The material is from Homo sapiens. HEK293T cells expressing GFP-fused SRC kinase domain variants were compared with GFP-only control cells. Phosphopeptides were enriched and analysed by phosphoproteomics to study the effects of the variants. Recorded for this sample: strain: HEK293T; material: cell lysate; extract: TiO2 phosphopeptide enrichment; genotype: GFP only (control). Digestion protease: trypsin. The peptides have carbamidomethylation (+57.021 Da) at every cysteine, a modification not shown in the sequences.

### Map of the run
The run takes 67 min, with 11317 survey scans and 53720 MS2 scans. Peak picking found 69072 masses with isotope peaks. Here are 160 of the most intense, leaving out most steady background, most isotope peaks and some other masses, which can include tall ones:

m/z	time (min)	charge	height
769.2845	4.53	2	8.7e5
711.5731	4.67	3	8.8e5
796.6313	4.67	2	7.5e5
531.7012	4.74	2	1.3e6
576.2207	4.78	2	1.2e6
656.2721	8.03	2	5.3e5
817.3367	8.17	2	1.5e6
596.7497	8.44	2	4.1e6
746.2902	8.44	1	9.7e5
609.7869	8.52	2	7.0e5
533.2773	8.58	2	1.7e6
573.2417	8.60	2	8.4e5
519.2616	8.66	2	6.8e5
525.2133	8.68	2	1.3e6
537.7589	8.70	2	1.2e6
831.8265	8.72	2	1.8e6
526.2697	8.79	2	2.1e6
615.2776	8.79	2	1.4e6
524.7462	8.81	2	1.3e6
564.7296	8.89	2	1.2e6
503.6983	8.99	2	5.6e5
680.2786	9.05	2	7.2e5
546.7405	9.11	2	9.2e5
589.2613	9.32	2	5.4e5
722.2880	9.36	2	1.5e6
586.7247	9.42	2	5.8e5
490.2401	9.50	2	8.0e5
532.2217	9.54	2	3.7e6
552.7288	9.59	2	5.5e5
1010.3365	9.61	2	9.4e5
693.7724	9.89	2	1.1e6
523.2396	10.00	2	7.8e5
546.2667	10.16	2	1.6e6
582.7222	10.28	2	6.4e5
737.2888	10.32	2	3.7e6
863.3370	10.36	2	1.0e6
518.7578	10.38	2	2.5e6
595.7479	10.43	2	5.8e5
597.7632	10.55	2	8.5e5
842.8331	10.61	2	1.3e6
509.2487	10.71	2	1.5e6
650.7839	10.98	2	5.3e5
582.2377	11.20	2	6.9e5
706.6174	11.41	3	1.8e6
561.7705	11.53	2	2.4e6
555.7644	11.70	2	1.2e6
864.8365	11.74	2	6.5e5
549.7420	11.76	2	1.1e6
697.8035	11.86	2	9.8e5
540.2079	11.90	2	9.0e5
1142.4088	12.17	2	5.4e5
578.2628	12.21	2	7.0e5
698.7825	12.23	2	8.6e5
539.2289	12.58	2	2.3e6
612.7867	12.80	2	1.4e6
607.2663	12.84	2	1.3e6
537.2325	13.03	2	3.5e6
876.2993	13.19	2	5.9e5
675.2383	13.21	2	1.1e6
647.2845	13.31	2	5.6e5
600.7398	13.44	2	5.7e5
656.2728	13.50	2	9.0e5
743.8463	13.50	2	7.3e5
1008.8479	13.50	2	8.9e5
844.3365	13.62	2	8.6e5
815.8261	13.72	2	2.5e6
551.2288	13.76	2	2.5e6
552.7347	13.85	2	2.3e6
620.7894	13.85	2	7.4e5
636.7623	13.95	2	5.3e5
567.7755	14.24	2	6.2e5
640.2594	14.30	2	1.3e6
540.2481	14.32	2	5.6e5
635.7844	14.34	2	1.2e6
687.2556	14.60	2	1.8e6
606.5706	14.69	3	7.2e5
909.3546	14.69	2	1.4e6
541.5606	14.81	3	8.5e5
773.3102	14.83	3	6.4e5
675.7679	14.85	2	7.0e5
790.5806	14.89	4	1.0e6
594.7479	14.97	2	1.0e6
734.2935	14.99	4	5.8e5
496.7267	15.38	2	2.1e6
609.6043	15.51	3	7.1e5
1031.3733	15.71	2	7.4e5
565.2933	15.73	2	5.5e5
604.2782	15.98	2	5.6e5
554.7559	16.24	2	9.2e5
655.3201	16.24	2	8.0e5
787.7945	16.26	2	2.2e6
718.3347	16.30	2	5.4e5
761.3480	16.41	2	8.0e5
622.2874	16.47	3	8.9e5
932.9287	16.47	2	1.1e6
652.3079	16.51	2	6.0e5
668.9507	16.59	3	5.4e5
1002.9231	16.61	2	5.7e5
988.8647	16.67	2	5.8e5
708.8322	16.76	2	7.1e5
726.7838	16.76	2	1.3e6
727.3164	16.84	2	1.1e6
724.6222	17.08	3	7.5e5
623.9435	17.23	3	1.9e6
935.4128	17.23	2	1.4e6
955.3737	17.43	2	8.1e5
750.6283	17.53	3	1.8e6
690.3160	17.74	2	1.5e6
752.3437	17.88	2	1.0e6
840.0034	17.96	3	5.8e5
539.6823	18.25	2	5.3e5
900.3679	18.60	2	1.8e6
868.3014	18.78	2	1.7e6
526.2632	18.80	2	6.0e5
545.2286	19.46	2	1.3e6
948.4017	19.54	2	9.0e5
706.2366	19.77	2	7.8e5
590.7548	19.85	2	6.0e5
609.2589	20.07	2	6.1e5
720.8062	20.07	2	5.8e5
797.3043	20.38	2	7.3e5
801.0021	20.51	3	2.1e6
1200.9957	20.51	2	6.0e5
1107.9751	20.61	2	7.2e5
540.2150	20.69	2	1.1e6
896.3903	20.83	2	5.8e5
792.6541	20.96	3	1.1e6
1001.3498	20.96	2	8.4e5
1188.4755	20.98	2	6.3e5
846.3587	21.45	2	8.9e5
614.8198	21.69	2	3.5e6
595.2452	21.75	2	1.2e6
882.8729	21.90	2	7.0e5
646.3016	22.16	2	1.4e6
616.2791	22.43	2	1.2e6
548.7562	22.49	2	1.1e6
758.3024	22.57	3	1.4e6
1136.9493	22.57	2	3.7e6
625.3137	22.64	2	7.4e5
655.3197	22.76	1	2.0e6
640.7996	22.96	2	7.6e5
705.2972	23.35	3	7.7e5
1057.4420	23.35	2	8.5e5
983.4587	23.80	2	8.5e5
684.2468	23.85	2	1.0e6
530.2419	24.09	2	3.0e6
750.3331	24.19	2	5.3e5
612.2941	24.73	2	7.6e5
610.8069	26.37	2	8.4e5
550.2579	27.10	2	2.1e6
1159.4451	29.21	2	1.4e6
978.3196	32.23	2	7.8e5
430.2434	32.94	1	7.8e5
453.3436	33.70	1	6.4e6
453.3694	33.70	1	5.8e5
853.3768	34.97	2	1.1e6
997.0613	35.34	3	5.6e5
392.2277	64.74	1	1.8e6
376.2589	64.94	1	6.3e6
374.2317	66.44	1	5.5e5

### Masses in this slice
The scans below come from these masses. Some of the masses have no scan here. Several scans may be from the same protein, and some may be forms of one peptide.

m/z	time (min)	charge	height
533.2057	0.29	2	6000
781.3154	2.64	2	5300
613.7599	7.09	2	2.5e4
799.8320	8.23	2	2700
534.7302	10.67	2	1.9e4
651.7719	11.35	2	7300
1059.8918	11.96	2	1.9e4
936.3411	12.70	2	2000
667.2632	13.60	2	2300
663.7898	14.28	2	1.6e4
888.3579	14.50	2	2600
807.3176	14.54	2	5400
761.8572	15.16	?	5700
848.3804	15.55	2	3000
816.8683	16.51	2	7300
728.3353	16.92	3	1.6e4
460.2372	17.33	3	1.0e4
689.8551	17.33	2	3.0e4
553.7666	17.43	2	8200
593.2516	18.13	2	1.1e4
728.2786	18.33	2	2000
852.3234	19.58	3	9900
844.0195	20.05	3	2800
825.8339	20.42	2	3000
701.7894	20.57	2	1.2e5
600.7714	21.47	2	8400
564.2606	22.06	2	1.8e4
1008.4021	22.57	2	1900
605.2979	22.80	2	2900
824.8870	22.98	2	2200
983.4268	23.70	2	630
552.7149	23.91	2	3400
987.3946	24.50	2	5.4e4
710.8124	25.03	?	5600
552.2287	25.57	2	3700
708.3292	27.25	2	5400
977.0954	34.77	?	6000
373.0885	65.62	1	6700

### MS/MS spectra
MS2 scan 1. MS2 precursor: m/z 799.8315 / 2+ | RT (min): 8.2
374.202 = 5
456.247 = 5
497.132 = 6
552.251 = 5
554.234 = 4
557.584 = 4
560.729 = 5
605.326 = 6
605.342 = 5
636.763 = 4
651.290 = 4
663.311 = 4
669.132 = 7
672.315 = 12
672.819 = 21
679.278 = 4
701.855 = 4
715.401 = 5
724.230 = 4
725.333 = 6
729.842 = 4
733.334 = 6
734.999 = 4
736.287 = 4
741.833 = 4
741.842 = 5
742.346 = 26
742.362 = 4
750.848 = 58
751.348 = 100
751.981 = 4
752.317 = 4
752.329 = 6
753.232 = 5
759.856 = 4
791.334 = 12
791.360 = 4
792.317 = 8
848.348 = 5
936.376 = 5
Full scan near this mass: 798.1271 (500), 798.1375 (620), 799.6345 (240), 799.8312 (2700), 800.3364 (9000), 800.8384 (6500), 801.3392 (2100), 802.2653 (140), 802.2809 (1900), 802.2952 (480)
Matched peaks: 456.247 = y4-H3PO4, 552.251 = b5, 679.278 = y11-NH3(2+), 750.848 = precursor-H3PO4(2+), 751.348 = precursor-H3PO4(2+) 13C, 752.317 = y6, 791.334 = precursor-NH3(2+)
Call: HSQAQS[Phospho]KPTT[Phospho]PEK 0.60 or HSQAQS[Phospho]KPT[Phospho]TPEK 0.10 or HS[Phospho]QAQSKPTT[Phospho]PEK 0.10 or HSQAQSKPT[Phospho]T[Phospho]PEK 0.05

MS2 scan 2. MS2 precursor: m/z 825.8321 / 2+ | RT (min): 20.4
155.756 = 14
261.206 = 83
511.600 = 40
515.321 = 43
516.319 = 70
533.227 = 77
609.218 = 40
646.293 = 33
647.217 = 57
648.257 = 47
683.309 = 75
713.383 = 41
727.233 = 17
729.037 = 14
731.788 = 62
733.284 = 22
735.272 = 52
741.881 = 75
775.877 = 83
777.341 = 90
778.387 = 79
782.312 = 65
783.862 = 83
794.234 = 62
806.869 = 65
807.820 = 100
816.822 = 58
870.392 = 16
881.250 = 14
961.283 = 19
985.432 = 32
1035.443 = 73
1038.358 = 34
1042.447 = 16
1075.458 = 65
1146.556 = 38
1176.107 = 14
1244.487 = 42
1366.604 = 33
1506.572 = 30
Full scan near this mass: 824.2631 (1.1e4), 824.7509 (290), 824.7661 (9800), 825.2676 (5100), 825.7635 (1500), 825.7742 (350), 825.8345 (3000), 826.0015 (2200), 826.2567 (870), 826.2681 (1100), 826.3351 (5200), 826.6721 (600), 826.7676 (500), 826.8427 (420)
Matched peaks: 515.321 = y5, 609.218 = b6, 713.383 = y7-H3PO4, 731.788 = y14(2+), 735.272 = b8-H2O, 782.312 = y15(2+), 816.822 = precursor-H2O(2+), 985.432 = y9, 1038.358 = b11-H3PO4, 1042.447 = y10, 1244.487 = y12
Call: STSMDSGSSES[Phospho]PASLK 0.75 or STSMDSGSS[Phospho]ESPASLK 0.05

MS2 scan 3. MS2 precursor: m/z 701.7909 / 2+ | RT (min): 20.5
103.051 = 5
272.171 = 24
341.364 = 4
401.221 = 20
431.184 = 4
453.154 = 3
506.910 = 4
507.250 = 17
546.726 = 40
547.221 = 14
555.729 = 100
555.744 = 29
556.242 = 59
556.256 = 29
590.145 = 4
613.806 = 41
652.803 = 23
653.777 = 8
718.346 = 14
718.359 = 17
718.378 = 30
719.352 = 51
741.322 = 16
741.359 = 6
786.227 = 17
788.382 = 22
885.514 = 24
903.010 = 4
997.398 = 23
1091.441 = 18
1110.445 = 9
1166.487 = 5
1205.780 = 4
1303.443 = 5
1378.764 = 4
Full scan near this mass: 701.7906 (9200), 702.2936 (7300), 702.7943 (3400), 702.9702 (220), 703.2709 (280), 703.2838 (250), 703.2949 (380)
Matched peaks: 272.171 = y2, 401.221 = y3, 546.726 = y9-H2O(2+), 547.221 = y9-NH3(2+), 555.729 = y9(2+), 652.803 = precursor-H3PO4(2+), 718.346 = y6, 741.322 = b7-H3PO4, 1110.445 = y9
Call: YEPQS[Phospho]PGYEPR 0.98

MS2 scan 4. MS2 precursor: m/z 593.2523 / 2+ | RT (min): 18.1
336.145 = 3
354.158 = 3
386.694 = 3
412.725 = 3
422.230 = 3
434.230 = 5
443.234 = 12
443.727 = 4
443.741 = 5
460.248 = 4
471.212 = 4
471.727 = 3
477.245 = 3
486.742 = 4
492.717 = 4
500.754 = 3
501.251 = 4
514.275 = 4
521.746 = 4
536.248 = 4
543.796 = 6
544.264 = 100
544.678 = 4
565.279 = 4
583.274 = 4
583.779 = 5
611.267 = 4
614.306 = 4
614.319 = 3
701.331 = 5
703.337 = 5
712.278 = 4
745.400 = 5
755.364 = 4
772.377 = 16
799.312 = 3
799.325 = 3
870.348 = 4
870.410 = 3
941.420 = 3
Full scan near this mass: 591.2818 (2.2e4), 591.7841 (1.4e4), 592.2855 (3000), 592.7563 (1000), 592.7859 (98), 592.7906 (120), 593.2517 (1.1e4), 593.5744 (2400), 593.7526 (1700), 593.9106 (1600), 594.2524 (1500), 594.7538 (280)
Matched peaks: 386.694 = y7-H3PO4(2+), 443.234 = y8-H3PO4(2+), 471.212 = b9-H3PO4(2+), 477.245 = y4-H3PO4, 500.754 = y9-H3PO4(2+), 501.251 = y9-H3PO4(2+) 13C, 544.264 = precursor-H3PO4(2+), 611.267 = b6, 614.306 = y5-H3PO4, 701.331 = y6-H3PO4, 712.278 = y5, 772.377 = y7-H3PO4, 799.312 = y6, 870.348 = y7, 941.420 = b9-H3PO4
Call: SDIASHFS[Phospho]NK 0.98

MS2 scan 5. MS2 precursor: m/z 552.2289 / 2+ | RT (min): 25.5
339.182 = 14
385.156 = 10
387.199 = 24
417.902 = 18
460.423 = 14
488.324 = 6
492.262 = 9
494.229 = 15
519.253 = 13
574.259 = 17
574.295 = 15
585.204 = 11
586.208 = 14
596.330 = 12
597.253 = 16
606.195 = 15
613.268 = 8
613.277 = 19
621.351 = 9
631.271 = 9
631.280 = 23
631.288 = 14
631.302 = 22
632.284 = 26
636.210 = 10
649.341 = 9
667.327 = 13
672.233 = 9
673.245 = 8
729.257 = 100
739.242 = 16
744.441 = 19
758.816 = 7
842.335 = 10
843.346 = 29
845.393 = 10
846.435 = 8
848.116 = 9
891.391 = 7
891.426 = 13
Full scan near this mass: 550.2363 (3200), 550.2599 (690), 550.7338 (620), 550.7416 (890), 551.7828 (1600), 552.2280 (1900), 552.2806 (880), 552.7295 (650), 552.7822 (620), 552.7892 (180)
Matched peaks: 519.253 = b6, 574.259 = y5-H3PO4, 585.204 = y4, 631.280 = y6-H3PO4, 672.233 = y5, 729.257 = y6, 842.335 = y7, 891.426 = y8-H3PO4
Call: GGFLGSS[Phospho]QDR 0.90 or GGFLGS[Phospho]SQDR 0.05

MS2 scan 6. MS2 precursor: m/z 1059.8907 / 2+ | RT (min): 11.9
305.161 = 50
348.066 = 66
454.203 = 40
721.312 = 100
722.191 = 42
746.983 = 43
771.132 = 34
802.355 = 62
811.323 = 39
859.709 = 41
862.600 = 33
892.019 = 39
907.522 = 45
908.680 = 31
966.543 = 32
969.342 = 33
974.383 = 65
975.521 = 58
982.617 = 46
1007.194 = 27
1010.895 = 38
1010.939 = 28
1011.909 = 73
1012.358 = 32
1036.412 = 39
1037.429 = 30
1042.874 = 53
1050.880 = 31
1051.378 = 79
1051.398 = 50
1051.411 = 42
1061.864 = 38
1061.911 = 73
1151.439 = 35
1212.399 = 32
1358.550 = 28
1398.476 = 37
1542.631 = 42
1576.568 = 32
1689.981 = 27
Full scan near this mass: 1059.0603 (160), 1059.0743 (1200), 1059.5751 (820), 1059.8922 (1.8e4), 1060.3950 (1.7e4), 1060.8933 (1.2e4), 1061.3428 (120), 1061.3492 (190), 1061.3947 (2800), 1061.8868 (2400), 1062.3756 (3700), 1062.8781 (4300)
Matched peaks: 721.312 = y7, 1010.895 = precursor-H3PO4(2+), 1036.412 = y10, 1050.880 = precursor-H2O(2+), 1051.378 = precursor-NH3(2+), 1151.439 = y11, 1212.399 = b11
Call: GDVEGSQS[Phospho]QDEGEGSGESER 0.50 or GDVEGS[Phospho]QSQDEGEGSGESER 0.10

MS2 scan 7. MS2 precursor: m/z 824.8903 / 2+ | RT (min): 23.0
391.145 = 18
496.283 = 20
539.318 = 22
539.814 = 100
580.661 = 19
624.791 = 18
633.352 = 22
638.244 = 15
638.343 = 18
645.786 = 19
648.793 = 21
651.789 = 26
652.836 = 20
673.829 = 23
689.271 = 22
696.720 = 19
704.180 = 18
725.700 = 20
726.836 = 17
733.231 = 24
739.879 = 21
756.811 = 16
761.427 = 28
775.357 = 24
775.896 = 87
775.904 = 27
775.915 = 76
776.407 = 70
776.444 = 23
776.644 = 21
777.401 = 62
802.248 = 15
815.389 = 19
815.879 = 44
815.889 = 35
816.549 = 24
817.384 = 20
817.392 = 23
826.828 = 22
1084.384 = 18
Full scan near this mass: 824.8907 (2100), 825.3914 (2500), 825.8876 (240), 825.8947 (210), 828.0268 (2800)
Matched peaks: 539.318 = y9(2+), 633.352 = y11(2+), 775.896 = precursor-H3PO4(2+), 815.879 = precursor-H2O(2+)
Call: TS[Phospho]DSTPDPQRVPLR 0.40 or T[Phospho]SDSTPDPQRVPLR 0.15

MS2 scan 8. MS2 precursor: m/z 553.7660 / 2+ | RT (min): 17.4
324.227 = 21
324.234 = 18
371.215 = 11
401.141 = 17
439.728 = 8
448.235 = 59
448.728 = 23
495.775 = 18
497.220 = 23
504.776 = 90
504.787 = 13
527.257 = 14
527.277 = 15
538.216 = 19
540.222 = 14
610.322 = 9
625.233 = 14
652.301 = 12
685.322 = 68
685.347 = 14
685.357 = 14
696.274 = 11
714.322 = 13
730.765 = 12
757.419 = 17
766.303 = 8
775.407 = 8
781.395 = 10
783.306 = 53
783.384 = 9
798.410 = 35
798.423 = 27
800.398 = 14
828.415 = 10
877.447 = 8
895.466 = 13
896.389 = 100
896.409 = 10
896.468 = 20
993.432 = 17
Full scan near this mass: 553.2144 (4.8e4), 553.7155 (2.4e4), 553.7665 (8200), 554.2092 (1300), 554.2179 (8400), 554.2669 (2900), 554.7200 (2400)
Matched peaks: 324.227 = b3, 401.141 = y3, 448.235 = y9-H3PO4(2+), 497.220 = y9(2+), 504.776 = precursor-H3PO4(2+), 527.257 = y5-H3PO4, 625.233 = y5, 685.322 = y7-H3PO4, 696.274 = y6, 775.407 = b8-H3PO4, 783.306 = y7, 798.410 = y8-H3PO4, 895.466 = y9-H3PO4, 896.389 = y8, 993.432 = y9
Call: LPISASHS[Phospho]SK 0.55 or LPISASHSS[Phospho]K 0.35 or LPISAS[Phospho]HSSK 0.05

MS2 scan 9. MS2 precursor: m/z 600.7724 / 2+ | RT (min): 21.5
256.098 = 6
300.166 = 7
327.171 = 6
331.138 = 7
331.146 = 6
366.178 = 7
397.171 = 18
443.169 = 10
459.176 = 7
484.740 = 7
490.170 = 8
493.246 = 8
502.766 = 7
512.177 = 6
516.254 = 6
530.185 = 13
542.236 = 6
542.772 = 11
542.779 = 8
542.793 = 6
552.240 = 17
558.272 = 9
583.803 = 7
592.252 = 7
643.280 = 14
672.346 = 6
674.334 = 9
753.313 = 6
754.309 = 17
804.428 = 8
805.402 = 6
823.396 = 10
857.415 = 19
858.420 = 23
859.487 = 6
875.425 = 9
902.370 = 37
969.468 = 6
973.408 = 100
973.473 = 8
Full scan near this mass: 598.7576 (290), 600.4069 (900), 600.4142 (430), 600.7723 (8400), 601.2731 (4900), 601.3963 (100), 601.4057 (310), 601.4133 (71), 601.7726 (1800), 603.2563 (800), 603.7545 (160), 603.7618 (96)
Matched peaks: 331.146 = internal QAM, 512.177 = y4-H2O, 530.185 = y4, 542.236 = y9-H2O(2+), 558.272 = b5, 592.252 = precursor-NH3(2+), 753.313 = y6-H2O, 754.309 = y6-NH3, 875.425 = y8-H3PO4, 902.370 = y7, 973.408 = y8
Call: VQAMQISS[Phospho]EK 0.45 or VQAMQIS[Phospho]SEK 0.45

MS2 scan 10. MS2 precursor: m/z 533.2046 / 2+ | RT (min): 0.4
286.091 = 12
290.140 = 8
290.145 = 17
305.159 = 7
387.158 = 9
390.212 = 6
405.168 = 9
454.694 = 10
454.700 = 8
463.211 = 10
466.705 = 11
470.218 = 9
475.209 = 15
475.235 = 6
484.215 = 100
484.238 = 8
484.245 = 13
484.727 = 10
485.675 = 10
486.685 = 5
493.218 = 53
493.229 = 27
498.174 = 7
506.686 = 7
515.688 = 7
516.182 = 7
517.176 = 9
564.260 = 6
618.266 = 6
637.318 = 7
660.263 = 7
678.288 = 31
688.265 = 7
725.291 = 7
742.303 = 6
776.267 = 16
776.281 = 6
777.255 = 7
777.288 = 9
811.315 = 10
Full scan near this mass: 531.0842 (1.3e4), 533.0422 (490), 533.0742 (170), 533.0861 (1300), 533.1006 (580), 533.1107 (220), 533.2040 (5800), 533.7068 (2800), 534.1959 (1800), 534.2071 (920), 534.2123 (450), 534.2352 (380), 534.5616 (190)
Matched peaks: 290.145 = y2, 387.158 = y3-H2O, 405.168 = y3, 484.215 = precursor-H3PO4(2+), 498.174 = b4, 678.288 = b6-H3PO4, 742.303 = y6, 776.267 = b6
Call: S[Phospho]RSSYDDR 0.75 or SRSS[Phospho]YDDR 0.10 or SRS[Phospho]SYDDR 0.10

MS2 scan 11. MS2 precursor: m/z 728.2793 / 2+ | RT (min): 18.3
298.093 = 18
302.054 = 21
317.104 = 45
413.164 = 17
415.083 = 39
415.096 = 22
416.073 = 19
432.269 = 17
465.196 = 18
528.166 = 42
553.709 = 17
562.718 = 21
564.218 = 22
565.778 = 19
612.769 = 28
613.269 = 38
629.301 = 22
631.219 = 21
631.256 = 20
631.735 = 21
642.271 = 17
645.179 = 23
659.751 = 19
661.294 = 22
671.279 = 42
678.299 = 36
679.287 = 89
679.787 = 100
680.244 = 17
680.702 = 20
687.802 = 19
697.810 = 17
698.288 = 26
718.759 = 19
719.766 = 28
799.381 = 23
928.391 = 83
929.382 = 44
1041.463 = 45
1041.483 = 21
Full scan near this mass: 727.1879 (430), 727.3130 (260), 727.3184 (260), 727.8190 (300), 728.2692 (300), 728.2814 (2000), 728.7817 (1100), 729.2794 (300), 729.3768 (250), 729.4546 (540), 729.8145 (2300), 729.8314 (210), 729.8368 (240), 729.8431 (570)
Matched peaks: 317.104 = y3-H3PO4, 415.083 = y3, 528.166 = y4, 612.769 = b11-H3PO4(2+), 613.269 = b11-H3PO4(2+) 13C, 679.287 = precursor-H3PO4(2+), 679.787 = precursor-H3PO4(2+) 13C, 698.288 = b6, 719.766 = precursor-NH3(2+), 1041.463 = b9
Call: TLHCEGTEINS[Phospho]D 0.70

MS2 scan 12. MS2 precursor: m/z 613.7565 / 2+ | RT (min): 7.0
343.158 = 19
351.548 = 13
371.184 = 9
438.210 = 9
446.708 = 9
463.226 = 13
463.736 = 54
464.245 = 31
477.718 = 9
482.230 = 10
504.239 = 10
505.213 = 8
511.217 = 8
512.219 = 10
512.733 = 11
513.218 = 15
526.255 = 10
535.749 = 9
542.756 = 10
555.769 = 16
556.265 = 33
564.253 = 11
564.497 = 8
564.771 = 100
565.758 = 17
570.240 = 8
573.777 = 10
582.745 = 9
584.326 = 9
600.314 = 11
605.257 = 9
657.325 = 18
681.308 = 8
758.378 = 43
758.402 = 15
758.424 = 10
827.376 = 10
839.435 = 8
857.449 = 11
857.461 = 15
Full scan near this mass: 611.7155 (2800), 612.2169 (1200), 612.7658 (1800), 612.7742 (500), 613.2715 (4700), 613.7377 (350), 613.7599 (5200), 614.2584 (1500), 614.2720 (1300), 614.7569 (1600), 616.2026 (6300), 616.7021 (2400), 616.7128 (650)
Matched peaks: 371.184 = y7-NH3(2+), 463.736 = y9-H3PO4(2+), 512.733 = y9(2+), 564.771 = precursor-H3PO4(2+), 570.240 = y10(2+), 600.314 = y5, 657.325 = y6, 758.378 = y7, 839.435 = y8-H2O, 857.449 = y8
Call: SDS[Phospho]VTGHTSQK 0.95

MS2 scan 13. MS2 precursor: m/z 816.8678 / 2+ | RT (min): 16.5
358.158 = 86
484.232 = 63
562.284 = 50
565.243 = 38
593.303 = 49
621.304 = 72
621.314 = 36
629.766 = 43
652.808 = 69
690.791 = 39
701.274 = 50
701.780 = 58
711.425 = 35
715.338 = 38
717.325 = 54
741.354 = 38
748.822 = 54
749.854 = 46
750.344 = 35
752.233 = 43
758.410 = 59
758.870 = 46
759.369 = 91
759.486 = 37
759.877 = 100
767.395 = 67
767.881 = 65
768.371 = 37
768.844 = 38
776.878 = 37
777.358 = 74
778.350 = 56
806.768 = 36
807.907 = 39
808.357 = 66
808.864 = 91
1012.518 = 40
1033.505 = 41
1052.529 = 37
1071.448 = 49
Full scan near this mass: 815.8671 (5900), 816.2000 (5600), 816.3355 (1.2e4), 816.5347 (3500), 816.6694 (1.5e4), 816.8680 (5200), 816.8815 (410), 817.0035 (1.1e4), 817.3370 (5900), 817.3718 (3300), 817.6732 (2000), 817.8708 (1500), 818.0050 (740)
Matched peaks: 484.232 = b5, 562.284 = y6, 593.303 = a6, 621.304 = b6, 758.410 = y8, 767.881 = precursor-H3PO4(2+), 777.358 = b8-H3PO4, 808.357 = precursor-NH3(2+), 808.864 = precursor-NH3(2+) 13C, 1071.448 = b10
Call: PEGSLHS[Phospho]SPVGPSSSK 0.25 or PEGSLHSS[Phospho]PVGPSSSK 0.20

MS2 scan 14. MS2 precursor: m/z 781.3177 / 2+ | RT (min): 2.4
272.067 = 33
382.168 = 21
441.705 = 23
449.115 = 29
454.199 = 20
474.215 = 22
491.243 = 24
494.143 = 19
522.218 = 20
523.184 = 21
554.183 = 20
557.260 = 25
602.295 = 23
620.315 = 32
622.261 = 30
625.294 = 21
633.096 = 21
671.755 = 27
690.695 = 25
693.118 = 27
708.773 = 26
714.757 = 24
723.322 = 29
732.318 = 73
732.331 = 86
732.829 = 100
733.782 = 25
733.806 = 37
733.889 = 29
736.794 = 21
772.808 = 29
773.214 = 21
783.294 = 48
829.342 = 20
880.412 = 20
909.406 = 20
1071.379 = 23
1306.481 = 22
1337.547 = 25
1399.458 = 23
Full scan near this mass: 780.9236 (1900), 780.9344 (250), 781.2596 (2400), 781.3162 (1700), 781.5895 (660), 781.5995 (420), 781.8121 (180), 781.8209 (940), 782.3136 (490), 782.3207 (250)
Matched peaks: 454.199 = y7(2+), 474.215 = b4, 491.243 = y4, 557.260 = b5-H3PO4, 732.331 = precursor-H3PO4(2+), 732.829 = precursor-H3PO4(2+) 13C, 772.808 = precursor-NH3(2+), 783.294 = b6, 1071.379 = b8
Call: KESET[Phospho]QCQTENK 0.65 or KES[Phospho]ETQCQTENK 0.25

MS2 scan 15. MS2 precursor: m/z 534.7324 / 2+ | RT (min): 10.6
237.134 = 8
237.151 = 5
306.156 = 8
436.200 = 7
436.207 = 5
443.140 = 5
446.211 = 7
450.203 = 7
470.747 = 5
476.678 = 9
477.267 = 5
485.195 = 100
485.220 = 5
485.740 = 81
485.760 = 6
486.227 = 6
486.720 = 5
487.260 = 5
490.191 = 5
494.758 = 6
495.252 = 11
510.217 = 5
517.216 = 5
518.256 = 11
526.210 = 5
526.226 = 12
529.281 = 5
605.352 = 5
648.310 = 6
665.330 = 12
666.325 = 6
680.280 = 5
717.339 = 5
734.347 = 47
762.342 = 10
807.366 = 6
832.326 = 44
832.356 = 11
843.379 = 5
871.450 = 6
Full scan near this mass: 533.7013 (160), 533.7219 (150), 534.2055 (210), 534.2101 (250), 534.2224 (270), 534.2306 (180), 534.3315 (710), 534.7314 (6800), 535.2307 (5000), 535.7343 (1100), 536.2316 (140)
Matched peaks: 237.134 = b2, 306.156 = b3-H3PO4, 436.207 = y7-H3PO4(2+), 476.678 = y7-NH3(2+), 485.195 = y7(2+), 485.740 = precursor-H3PO4(2+), 518.256 = y4, 526.210 = precursor-NH3(2+), 648.310 = y5-NH3, 665.330 = y5, 734.347 = y6-H3PO4, 832.326 = y6
Call: VHS[Phospho]FQQDK 0.98

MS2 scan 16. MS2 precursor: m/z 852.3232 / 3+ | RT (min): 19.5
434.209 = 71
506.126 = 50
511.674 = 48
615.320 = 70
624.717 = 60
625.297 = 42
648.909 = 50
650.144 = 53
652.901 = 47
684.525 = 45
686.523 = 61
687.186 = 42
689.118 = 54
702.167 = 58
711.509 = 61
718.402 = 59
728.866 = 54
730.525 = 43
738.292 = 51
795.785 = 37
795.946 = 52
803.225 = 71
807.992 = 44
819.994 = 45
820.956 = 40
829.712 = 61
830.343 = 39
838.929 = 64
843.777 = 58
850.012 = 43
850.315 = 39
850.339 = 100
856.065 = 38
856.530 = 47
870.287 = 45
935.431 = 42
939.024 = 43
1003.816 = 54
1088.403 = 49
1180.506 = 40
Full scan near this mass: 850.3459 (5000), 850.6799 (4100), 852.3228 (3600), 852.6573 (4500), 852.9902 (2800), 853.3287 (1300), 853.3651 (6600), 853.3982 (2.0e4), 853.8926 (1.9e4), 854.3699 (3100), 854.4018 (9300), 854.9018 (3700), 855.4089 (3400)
Matched peaks: no ion series assigned
Call: no peptide assigned

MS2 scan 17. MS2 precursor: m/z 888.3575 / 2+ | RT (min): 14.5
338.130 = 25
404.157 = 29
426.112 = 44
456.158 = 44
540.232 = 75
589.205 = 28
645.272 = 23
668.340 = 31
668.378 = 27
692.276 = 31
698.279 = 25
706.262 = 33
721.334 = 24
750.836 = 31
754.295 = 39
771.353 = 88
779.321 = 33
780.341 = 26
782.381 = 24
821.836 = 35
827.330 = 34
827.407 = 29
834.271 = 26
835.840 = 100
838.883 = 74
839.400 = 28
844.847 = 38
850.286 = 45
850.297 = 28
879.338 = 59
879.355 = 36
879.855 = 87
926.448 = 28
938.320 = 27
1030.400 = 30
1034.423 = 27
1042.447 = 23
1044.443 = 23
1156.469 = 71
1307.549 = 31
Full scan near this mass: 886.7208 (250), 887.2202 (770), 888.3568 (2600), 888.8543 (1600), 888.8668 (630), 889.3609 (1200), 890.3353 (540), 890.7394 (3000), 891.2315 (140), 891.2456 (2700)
Matched peaks: 338.130 = y3-H2O, 540.232 = y5, 698.279 = y13-H2O(2+), 754.295 = b15(2+), 779.321 = y15(2+), 782.381 = y7, 827.330 = b16-NH3(2+), 835.840 = b16(2+), 839.400 = y8, 844.847 = y16(2+), 850.286 = b8, 879.355 = precursor-H2O(2+), 879.855 = precursor-NH3(2+), 1156.469 = y11
Call: SMGSQEDDSGNKPSSYS 0.99

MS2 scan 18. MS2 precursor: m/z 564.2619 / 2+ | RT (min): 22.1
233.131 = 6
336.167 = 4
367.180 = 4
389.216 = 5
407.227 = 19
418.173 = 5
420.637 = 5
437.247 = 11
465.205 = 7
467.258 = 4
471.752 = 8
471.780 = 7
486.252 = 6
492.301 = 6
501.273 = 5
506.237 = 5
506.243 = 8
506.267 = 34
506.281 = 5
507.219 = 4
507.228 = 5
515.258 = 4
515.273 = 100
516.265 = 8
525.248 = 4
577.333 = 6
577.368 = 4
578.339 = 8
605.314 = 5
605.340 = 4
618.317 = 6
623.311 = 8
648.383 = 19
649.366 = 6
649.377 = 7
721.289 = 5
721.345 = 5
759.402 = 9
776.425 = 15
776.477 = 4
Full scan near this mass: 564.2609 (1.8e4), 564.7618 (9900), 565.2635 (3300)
Matched peaks: 389.216 = y3-H2O, 407.227 = y3, 437.247 = y8(2+), 467.258 = internal PQAAV, 471.752 = y9-H3PO4(2+), 515.273 = precursor-H3PO4(2+), 577.333 = y5, 623.311 = b7-H3PO4, 721.289 = b7, 759.402 = y7-NH3, 776.425 = y7
Call: SS[Phospho]PQAAVPYK 0.95 or S[Phospho]SPQAAVPYK 0.05

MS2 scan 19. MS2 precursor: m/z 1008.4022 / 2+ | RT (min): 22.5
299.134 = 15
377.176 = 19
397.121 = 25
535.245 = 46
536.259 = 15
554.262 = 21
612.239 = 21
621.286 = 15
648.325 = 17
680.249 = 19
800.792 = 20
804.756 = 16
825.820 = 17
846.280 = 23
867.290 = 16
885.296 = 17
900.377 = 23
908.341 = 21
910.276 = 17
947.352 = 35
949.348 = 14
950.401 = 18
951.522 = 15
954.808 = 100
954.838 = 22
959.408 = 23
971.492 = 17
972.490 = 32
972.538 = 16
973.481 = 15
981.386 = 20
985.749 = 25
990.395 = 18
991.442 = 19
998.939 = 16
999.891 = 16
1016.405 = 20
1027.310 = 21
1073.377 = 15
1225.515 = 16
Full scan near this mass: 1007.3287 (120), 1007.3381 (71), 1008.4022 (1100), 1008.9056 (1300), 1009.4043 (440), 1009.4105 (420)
Matched peaks: 299.134 = b4-H2O, 377.176 = y3, 535.245 = y5, 648.325 = y6, 867.290 = b9-H2O, 885.296 = b9, 947.352 = b10-H3PO4, 959.408 = precursor-H3PO4(2+), 971.492 = y9, 999.891 = precursor-NH3(2+), 1027.310 = b10-H2O
Call: ASSAGES[Phospho]NTCPPEIGTSDR 0.60 or ASSAGESNT[Phospho]CPPEIGTSDR 0.15 or AS[Phospho]SAGESNTCPPEIGTSDR 0.10 or ASS[Phospho]AGESNTCPPEIGTSDR 0.10

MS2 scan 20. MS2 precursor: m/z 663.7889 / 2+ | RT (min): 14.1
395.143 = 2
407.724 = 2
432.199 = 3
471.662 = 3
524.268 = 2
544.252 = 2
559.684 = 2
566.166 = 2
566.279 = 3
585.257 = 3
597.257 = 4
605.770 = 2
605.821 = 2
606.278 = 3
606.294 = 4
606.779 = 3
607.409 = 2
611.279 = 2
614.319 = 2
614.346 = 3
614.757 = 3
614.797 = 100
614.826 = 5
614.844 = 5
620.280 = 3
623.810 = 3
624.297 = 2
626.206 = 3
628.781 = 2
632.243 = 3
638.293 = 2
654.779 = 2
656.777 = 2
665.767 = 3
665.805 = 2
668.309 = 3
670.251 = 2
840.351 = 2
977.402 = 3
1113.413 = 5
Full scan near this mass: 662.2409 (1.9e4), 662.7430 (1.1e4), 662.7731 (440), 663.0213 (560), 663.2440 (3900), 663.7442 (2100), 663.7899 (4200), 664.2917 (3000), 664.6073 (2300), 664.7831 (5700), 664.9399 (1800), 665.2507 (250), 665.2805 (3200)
Matched peaks: no ion series assigned
Call: not identified

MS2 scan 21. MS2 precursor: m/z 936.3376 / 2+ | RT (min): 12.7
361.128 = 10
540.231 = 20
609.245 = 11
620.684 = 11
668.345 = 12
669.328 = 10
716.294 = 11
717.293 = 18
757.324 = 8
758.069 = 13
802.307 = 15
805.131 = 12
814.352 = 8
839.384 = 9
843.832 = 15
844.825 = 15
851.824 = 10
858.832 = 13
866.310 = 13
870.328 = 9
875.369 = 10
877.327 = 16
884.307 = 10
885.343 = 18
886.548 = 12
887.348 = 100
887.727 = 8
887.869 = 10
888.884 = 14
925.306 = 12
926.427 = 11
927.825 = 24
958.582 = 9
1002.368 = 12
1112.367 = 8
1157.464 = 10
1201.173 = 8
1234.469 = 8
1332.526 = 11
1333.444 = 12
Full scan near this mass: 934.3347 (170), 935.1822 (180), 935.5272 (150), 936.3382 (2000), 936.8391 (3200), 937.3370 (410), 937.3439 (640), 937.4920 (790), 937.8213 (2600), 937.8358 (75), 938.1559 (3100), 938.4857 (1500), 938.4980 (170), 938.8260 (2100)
Matched peaks: 540.231 = y5, 839.384 = y8, 843.832 = y16-H3PO4(2+), 884.307 = y16-NH3(2+), 887.348 = precursor-H3PO4(2+), 926.427 = y9, 927.825 = precursor-NH3(2+), 1234.469 = b12-H3PO4
Call: SM[Oxidation]GS[Phospho]QEDDSGNKPSSYS 0.55 or S[Phospho]M[Oxidation]GSQEDDSGNKPSSYS 0.25 or SM[Oxidation]GSQEDDS[Phospho]GNKPSSYS 0.10

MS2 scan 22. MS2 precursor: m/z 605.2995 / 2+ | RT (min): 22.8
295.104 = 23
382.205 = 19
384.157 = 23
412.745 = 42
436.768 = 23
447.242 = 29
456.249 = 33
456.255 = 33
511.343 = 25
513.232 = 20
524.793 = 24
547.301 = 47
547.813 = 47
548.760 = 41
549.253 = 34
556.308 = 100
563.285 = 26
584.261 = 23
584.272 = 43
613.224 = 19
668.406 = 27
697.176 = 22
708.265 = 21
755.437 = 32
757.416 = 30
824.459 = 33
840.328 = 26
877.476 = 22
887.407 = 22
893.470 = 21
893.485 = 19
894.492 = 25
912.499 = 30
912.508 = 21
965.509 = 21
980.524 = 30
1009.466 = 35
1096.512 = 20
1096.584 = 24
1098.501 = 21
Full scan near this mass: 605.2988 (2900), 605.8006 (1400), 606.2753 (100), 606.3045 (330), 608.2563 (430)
Matched peaks: 456.249 = y9-H3PO4(2+), 548.760 = y10(2+), 556.308 = precursor-H3PO4(2+), 668.406 = y6, 755.437 = y7, 824.459 = y8-H3PO4, 965.509 = b10-H3PO4, 1009.466 = y9, 1096.512 = y10
Call: LSSS[Phospho]SSALLHK 0.80 or LSS[Phospho]SSSALLHK 0.15

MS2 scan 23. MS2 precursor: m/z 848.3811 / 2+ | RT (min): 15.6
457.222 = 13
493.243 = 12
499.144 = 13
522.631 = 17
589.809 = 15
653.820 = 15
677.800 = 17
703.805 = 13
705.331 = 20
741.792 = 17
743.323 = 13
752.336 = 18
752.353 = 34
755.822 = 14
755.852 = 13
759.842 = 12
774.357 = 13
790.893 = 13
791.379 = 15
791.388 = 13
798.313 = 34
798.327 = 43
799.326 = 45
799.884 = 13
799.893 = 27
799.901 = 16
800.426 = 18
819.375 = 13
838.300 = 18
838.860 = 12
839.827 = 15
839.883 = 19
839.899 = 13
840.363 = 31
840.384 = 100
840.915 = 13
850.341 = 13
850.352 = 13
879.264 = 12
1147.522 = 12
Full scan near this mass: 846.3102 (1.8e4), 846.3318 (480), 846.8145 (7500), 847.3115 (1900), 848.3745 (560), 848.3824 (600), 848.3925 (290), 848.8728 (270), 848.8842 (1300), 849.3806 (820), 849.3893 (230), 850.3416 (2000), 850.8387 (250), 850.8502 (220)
Matched peaks: 653.820 = b13-H3PO4(2+), 705.331 = b6, 743.323 = b14-H2O(2+), 752.336 = b14(2+), 774.357 = b7-H2O, 1147.522 = b10
Call: SKS[Phospho]PPKSPEEEGAVSS 0.60 or SKSPPKS[Phospho]PEEEGAVSS 0.15 or S[Phospho]KSPPKSPEEEGAVSS 0.15

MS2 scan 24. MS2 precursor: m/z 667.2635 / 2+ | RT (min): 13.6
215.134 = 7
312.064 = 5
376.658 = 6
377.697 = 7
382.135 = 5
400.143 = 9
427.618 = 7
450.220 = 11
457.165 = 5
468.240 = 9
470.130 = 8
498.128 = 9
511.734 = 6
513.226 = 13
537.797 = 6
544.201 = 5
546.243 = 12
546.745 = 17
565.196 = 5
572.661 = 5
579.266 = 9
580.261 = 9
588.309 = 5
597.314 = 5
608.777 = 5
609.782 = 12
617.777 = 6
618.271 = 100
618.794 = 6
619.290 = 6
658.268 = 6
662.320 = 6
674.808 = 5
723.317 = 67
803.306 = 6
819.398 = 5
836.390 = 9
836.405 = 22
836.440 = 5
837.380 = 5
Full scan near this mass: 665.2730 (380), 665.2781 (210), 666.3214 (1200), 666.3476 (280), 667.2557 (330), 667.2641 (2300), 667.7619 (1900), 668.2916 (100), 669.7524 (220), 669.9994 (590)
Matched peaks: 312.064 = b3, 400.143 = b5-H3PO4, 450.220 = y4, 470.130 = a5, 498.128 = b5, 511.734 = y10(2+), 513.226 = b6-H3PO4, 546.243 = y11-H3PO4(2+), 579.266 = y5, 618.271 = precursor-H3PO4(2+), 658.268 = precursor-H2O(2+), 723.317 = y7, 836.405 = y8
Call: SGS[Phospho]GEIGSETSDK 0.70 or S[Phospho]GSGEIGSETSDK 0.25

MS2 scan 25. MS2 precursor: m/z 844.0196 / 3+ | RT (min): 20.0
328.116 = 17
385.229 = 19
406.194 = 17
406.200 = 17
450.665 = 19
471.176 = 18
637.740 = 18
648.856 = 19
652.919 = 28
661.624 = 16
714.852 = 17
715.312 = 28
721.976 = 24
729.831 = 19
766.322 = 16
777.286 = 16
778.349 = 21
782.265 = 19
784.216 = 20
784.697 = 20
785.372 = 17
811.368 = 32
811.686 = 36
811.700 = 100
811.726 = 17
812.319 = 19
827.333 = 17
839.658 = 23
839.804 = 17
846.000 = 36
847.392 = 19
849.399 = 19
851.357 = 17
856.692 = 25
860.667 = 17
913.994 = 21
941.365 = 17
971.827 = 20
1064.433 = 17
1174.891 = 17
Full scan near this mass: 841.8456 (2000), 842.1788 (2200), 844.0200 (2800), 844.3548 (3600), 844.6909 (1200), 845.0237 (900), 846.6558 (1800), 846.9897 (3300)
Matched peaks: 715.312 = b13(2+), 811.368 = precursor-H3PO4(3+), 847.392 = y7, 941.365 = y16(2+)
Call: FSSQQAATKQS[Phospho]NASS[Phospho]DVEVEEK 0.10 or FSSQQAATKQS[Phospho]NAS[Phospho]SDVEVEEK 0.10 or FS[Phospho]SQQAATKQSNASS[Phospho]DVEVEEK 0.10 or FSS[Phospho]QQAATKQSNASS[Phospho]DVEVEEK 0.05

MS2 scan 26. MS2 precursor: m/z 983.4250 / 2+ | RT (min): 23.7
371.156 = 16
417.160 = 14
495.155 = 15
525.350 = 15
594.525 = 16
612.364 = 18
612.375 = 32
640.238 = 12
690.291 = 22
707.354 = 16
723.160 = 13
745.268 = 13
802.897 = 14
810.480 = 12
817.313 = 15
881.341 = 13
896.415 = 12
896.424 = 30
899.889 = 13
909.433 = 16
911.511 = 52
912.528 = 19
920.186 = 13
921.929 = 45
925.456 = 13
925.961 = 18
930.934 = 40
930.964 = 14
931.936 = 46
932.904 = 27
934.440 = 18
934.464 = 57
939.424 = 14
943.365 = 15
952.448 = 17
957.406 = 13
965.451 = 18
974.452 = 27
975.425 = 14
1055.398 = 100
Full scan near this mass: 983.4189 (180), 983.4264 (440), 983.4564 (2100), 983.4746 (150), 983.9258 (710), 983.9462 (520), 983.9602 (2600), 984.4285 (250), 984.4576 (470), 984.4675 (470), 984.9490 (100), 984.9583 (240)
Matched peaks: 817.313 = y7
Call: FSSLSSCNPPAMATS[Phospho]AEK isolated at M+1 0.35 or FSSLSSCNPPAMAT[Phospho]SAEK isolated at M+1 0.15

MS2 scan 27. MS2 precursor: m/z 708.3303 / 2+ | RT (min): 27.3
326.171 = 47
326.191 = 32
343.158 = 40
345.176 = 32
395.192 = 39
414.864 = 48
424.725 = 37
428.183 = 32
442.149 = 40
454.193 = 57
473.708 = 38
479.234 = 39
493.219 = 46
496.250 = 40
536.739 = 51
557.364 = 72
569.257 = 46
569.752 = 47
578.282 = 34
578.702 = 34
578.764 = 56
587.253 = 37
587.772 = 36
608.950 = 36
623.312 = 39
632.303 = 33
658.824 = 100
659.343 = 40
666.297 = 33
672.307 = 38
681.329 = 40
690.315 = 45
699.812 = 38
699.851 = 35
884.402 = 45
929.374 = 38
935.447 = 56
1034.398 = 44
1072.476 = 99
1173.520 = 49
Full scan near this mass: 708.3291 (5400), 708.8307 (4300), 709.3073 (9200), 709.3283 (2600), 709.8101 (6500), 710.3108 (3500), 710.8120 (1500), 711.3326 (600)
Matched peaks: 326.171 = b3-H2O, 493.219 = y8(2+), 536.739 = y9(2+), 557.364 = y5, 587.253 = y10(2+), 659.343 = precursor-H3PO4(2+), 699.812 = precursor-NH3(2+), 884.402 = y7, 1072.476 = y9, 1173.520 = y10
Call: ELTSTCS[Phospho]PIISK 0.50 or ELTST[Phospho]CSPIISK 0.05

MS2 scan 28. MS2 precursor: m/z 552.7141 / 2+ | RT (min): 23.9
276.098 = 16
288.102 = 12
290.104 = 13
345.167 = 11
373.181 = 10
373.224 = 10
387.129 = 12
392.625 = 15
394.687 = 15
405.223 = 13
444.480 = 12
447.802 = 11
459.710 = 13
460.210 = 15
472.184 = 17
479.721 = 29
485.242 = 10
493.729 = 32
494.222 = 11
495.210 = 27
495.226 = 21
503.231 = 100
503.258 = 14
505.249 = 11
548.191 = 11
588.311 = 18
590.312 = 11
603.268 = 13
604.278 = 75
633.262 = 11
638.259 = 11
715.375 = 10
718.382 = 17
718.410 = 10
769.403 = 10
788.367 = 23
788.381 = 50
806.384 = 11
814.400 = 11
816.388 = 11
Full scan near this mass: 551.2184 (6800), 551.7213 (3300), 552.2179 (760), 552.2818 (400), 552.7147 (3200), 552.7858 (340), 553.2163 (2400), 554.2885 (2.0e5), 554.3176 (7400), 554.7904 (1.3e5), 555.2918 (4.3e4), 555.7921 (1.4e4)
Matched peaks: 288.102 = b3-H3PO4, 394.687 = y7-H3PO4(2+), 460.210 = y8-H3PO4(2+), 548.191 = b5-H3PO4, 588.311 = y5, 788.367 = y7-H3PO4
Call: SMS[Phospho]MEGNIR 0.80 or S[Phospho]MSMEGNIR 0.10

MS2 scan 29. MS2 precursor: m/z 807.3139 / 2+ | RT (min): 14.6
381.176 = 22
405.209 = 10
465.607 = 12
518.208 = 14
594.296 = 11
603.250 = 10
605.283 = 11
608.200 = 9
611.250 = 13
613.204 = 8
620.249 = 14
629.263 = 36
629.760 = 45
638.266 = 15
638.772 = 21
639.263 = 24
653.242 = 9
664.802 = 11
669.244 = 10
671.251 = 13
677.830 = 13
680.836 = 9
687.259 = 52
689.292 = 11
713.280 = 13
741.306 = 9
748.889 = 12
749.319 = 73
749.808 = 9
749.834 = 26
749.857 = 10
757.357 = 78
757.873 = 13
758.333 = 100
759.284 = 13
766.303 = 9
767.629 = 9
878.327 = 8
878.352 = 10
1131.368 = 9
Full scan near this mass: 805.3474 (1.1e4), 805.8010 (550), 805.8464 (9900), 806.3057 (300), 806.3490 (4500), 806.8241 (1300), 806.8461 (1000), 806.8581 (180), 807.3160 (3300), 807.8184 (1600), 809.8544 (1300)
Matched peaks: 381.176 = b4-H3PO4, 608.200 = b5, 620.249 = y5, 758.333 = precursor-H3PO4(2+), 878.327 = y7
Call: [Gln->pyro-Glu]-QISS[Phospho]EKEEDDNEK 0.60 or [Gln->pyro-Glu]-QIS[Phospho]SEKEEDDNEK 0.30

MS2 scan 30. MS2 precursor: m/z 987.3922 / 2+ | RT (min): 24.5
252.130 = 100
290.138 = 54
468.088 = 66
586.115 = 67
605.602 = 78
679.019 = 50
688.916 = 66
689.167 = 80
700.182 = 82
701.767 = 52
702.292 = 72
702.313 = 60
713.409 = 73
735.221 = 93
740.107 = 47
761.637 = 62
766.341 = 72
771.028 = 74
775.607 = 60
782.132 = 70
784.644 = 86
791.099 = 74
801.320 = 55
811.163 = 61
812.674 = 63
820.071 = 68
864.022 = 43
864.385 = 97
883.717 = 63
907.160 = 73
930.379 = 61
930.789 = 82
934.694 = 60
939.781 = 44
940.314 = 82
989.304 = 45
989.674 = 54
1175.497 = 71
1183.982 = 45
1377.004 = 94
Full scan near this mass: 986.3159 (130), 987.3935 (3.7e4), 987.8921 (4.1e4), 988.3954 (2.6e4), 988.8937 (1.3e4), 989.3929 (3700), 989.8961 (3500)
Matched peaks: 864.385 = y7, 1175.497 = b11-H3PO4
Call: DSENLAS[Phospho]PSEYPENGER 0.50 or DS[Phospho]ENLASPSEYPENGER 0.10

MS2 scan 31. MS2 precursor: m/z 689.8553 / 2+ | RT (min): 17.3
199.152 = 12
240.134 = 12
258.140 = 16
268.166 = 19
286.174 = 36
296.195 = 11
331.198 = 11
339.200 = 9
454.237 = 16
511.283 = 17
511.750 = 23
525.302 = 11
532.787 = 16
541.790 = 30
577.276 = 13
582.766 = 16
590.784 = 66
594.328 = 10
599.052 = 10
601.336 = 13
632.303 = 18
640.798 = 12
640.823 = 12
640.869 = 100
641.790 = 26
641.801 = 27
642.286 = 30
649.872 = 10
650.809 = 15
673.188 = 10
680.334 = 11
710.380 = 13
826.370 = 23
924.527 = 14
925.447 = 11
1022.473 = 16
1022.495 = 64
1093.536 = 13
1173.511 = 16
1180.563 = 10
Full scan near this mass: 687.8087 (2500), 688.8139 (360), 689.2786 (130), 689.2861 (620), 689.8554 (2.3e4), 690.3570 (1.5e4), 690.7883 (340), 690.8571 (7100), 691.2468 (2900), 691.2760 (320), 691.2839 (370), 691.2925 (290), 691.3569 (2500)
Matched peaks: 268.166 = b3-H2O, 286.174 = b3, 331.198 = y3, 339.200 = b4-H2O, 511.750 = y9(2+), 541.790 = y11-H3PO4(2+), 590.784 = y11(2+), 640.869 = precursor-H3PO4(2+), 826.370 = y7, 925.447 = y8, 1022.495 = y9, 1093.536 = y10, 1180.563 = y11
Call: VVSAPVGKET[Phospho]PSK 0.95

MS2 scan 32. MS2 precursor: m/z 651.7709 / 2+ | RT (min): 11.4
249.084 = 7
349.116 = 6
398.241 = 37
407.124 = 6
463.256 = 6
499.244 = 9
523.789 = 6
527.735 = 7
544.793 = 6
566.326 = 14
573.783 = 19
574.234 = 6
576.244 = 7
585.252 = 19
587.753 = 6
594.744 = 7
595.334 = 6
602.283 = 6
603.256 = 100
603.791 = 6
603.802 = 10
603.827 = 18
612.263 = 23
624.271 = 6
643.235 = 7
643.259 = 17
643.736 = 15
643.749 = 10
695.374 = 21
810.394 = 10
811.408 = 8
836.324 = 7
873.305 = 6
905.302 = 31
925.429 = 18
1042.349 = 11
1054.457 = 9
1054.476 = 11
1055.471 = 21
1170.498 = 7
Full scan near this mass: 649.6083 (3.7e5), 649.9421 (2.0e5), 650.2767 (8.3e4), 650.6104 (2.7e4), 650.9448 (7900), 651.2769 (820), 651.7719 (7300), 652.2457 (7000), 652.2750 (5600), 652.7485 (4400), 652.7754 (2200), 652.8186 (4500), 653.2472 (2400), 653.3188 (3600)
Matched peaks: 398.241 = b4, 527.735 = b10(2+), 566.326 = b6, 576.244 = b11-H2O(2+), 585.252 = b11(2+), 643.259 = precursor-NH3(2+), 695.374 = b7, 810.394 = b8, 905.302 = y8, 925.429 = b9, 1054.476 = b10
Call: KPATPAEDDEDD 0.99

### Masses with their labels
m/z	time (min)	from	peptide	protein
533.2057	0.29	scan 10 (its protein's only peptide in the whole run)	S[Phospho]RSSYDDR (site uncertain)	CLK2 (rests on one peptide)
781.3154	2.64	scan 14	KESET[Phospho]QCQTENK (site uncertain)	EIF2AK3
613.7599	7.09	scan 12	SDS[Phospho]VTGHTSQK	BIRC6
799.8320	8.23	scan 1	HSQAQS[Phospho]KPTT[Phospho]PEK (site uncertain)	ARFGEF2
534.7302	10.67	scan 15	VHS[Phospho]FQQDK	TICRR
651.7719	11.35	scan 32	KPATPAEDDEDD	EEF1D
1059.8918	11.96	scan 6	GDVEGSQS[Phospho]QDEGEGSGESER (only a guess)	SMC3, if the peptide is right
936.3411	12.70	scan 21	SM[Oxidation]GS[Phospho]QEDDSGNKPSSYS (site uncertain)	COPS3
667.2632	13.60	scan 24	SGS[Phospho]GEIGSETSDK (site uncertain)	BLTP3B
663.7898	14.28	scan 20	unassigned	-
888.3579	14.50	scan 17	SMGSQEDDSGNKPSSYS	COPS3
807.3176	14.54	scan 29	[Gln->pyro-Glu]-QISS[Phospho]EKEEDDNEK (site uncertain)	CDV3
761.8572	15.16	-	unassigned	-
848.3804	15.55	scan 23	SKS[Phospho]PPKSPEEEGAVSS (site uncertain)	SRSF2
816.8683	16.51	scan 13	PEGSLHS[Phospho]SPVGPSSSK (only a guess)	ZC3H4, if the peptide is right
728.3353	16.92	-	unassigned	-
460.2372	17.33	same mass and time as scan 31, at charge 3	VVSAPVGKET[Phospho]PSK	ORC2
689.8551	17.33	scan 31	VVSAPVGKET[Phospho]PSK	ORC2
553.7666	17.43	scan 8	LPISASHS[Phospho]SK (site uncertain)	NUP98
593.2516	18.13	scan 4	SDIASHFS[Phospho]NK	ADNP
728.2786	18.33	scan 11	TLHCEGTEINS[Phospho]D (uncertain)	NCAPG, if the peptide is right
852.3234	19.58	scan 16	unassigned	-
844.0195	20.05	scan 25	FSSQQAATKQS[Phospho]NASS[Phospho]DVEVEEK (only a guess)	PSIP1, if the peptide is right
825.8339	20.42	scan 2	STSMDSGSSES[Phospho]PASLK (site uncertain)	ITSN1
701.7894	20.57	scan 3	YEPQS[Phospho]PGYEPR	ZNF768
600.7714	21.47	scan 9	VQAMQISS[Phospho]EK (site uncertain)	CDV3
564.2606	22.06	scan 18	SS[Phospho]PQAAVPYK (site uncertain)	ADNP
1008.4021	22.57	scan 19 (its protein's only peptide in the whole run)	ASSAGES[Phospho]NTCPPEIGTSDR (site uncertain)	PLEKHG1 (rests on one peptide)
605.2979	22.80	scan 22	LSSS[Phospho]SSALLHK (site uncertain)	PLCH1
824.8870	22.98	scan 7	TS[Phospho]DSTPDPQRVPLR (only a guess)	NUP98, if the peptide is right
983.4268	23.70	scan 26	FSSLSSCNPPAMATS[Phospho]AEK isolated at M+1 (only a guess)	GLI3, if the peptide is right
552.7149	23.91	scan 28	SMS[Phospho]MEGNIR (site uncertain)	PARD3B
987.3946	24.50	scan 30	DSENLAS[Phospho]PSEYPENGER (uncertain)	NUP98, if the peptide is right
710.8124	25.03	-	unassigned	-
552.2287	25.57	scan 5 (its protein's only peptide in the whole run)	GGFLGSS[Phospho]QDR (site uncertain)	AGTRAP (rests on one peptide)
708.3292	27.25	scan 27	ELTSTCS[Phospho]PIISK (uncertain)	HSPA4, if the peptide is right
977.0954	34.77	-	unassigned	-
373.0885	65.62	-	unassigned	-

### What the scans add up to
- Scans 4 and 18: 2 peptides of Activity-dependent neuroprotector homeobox protein (ADNP, Q9H2P0). These scans cover residues 607-616 and 798-807 of its 1102 residues.
- Scans 9 and 29: 2 peptides of Protein CDV3 homolog (CDV3, Q9UKY7). These scans cover residues 100-116 of its 258 residues.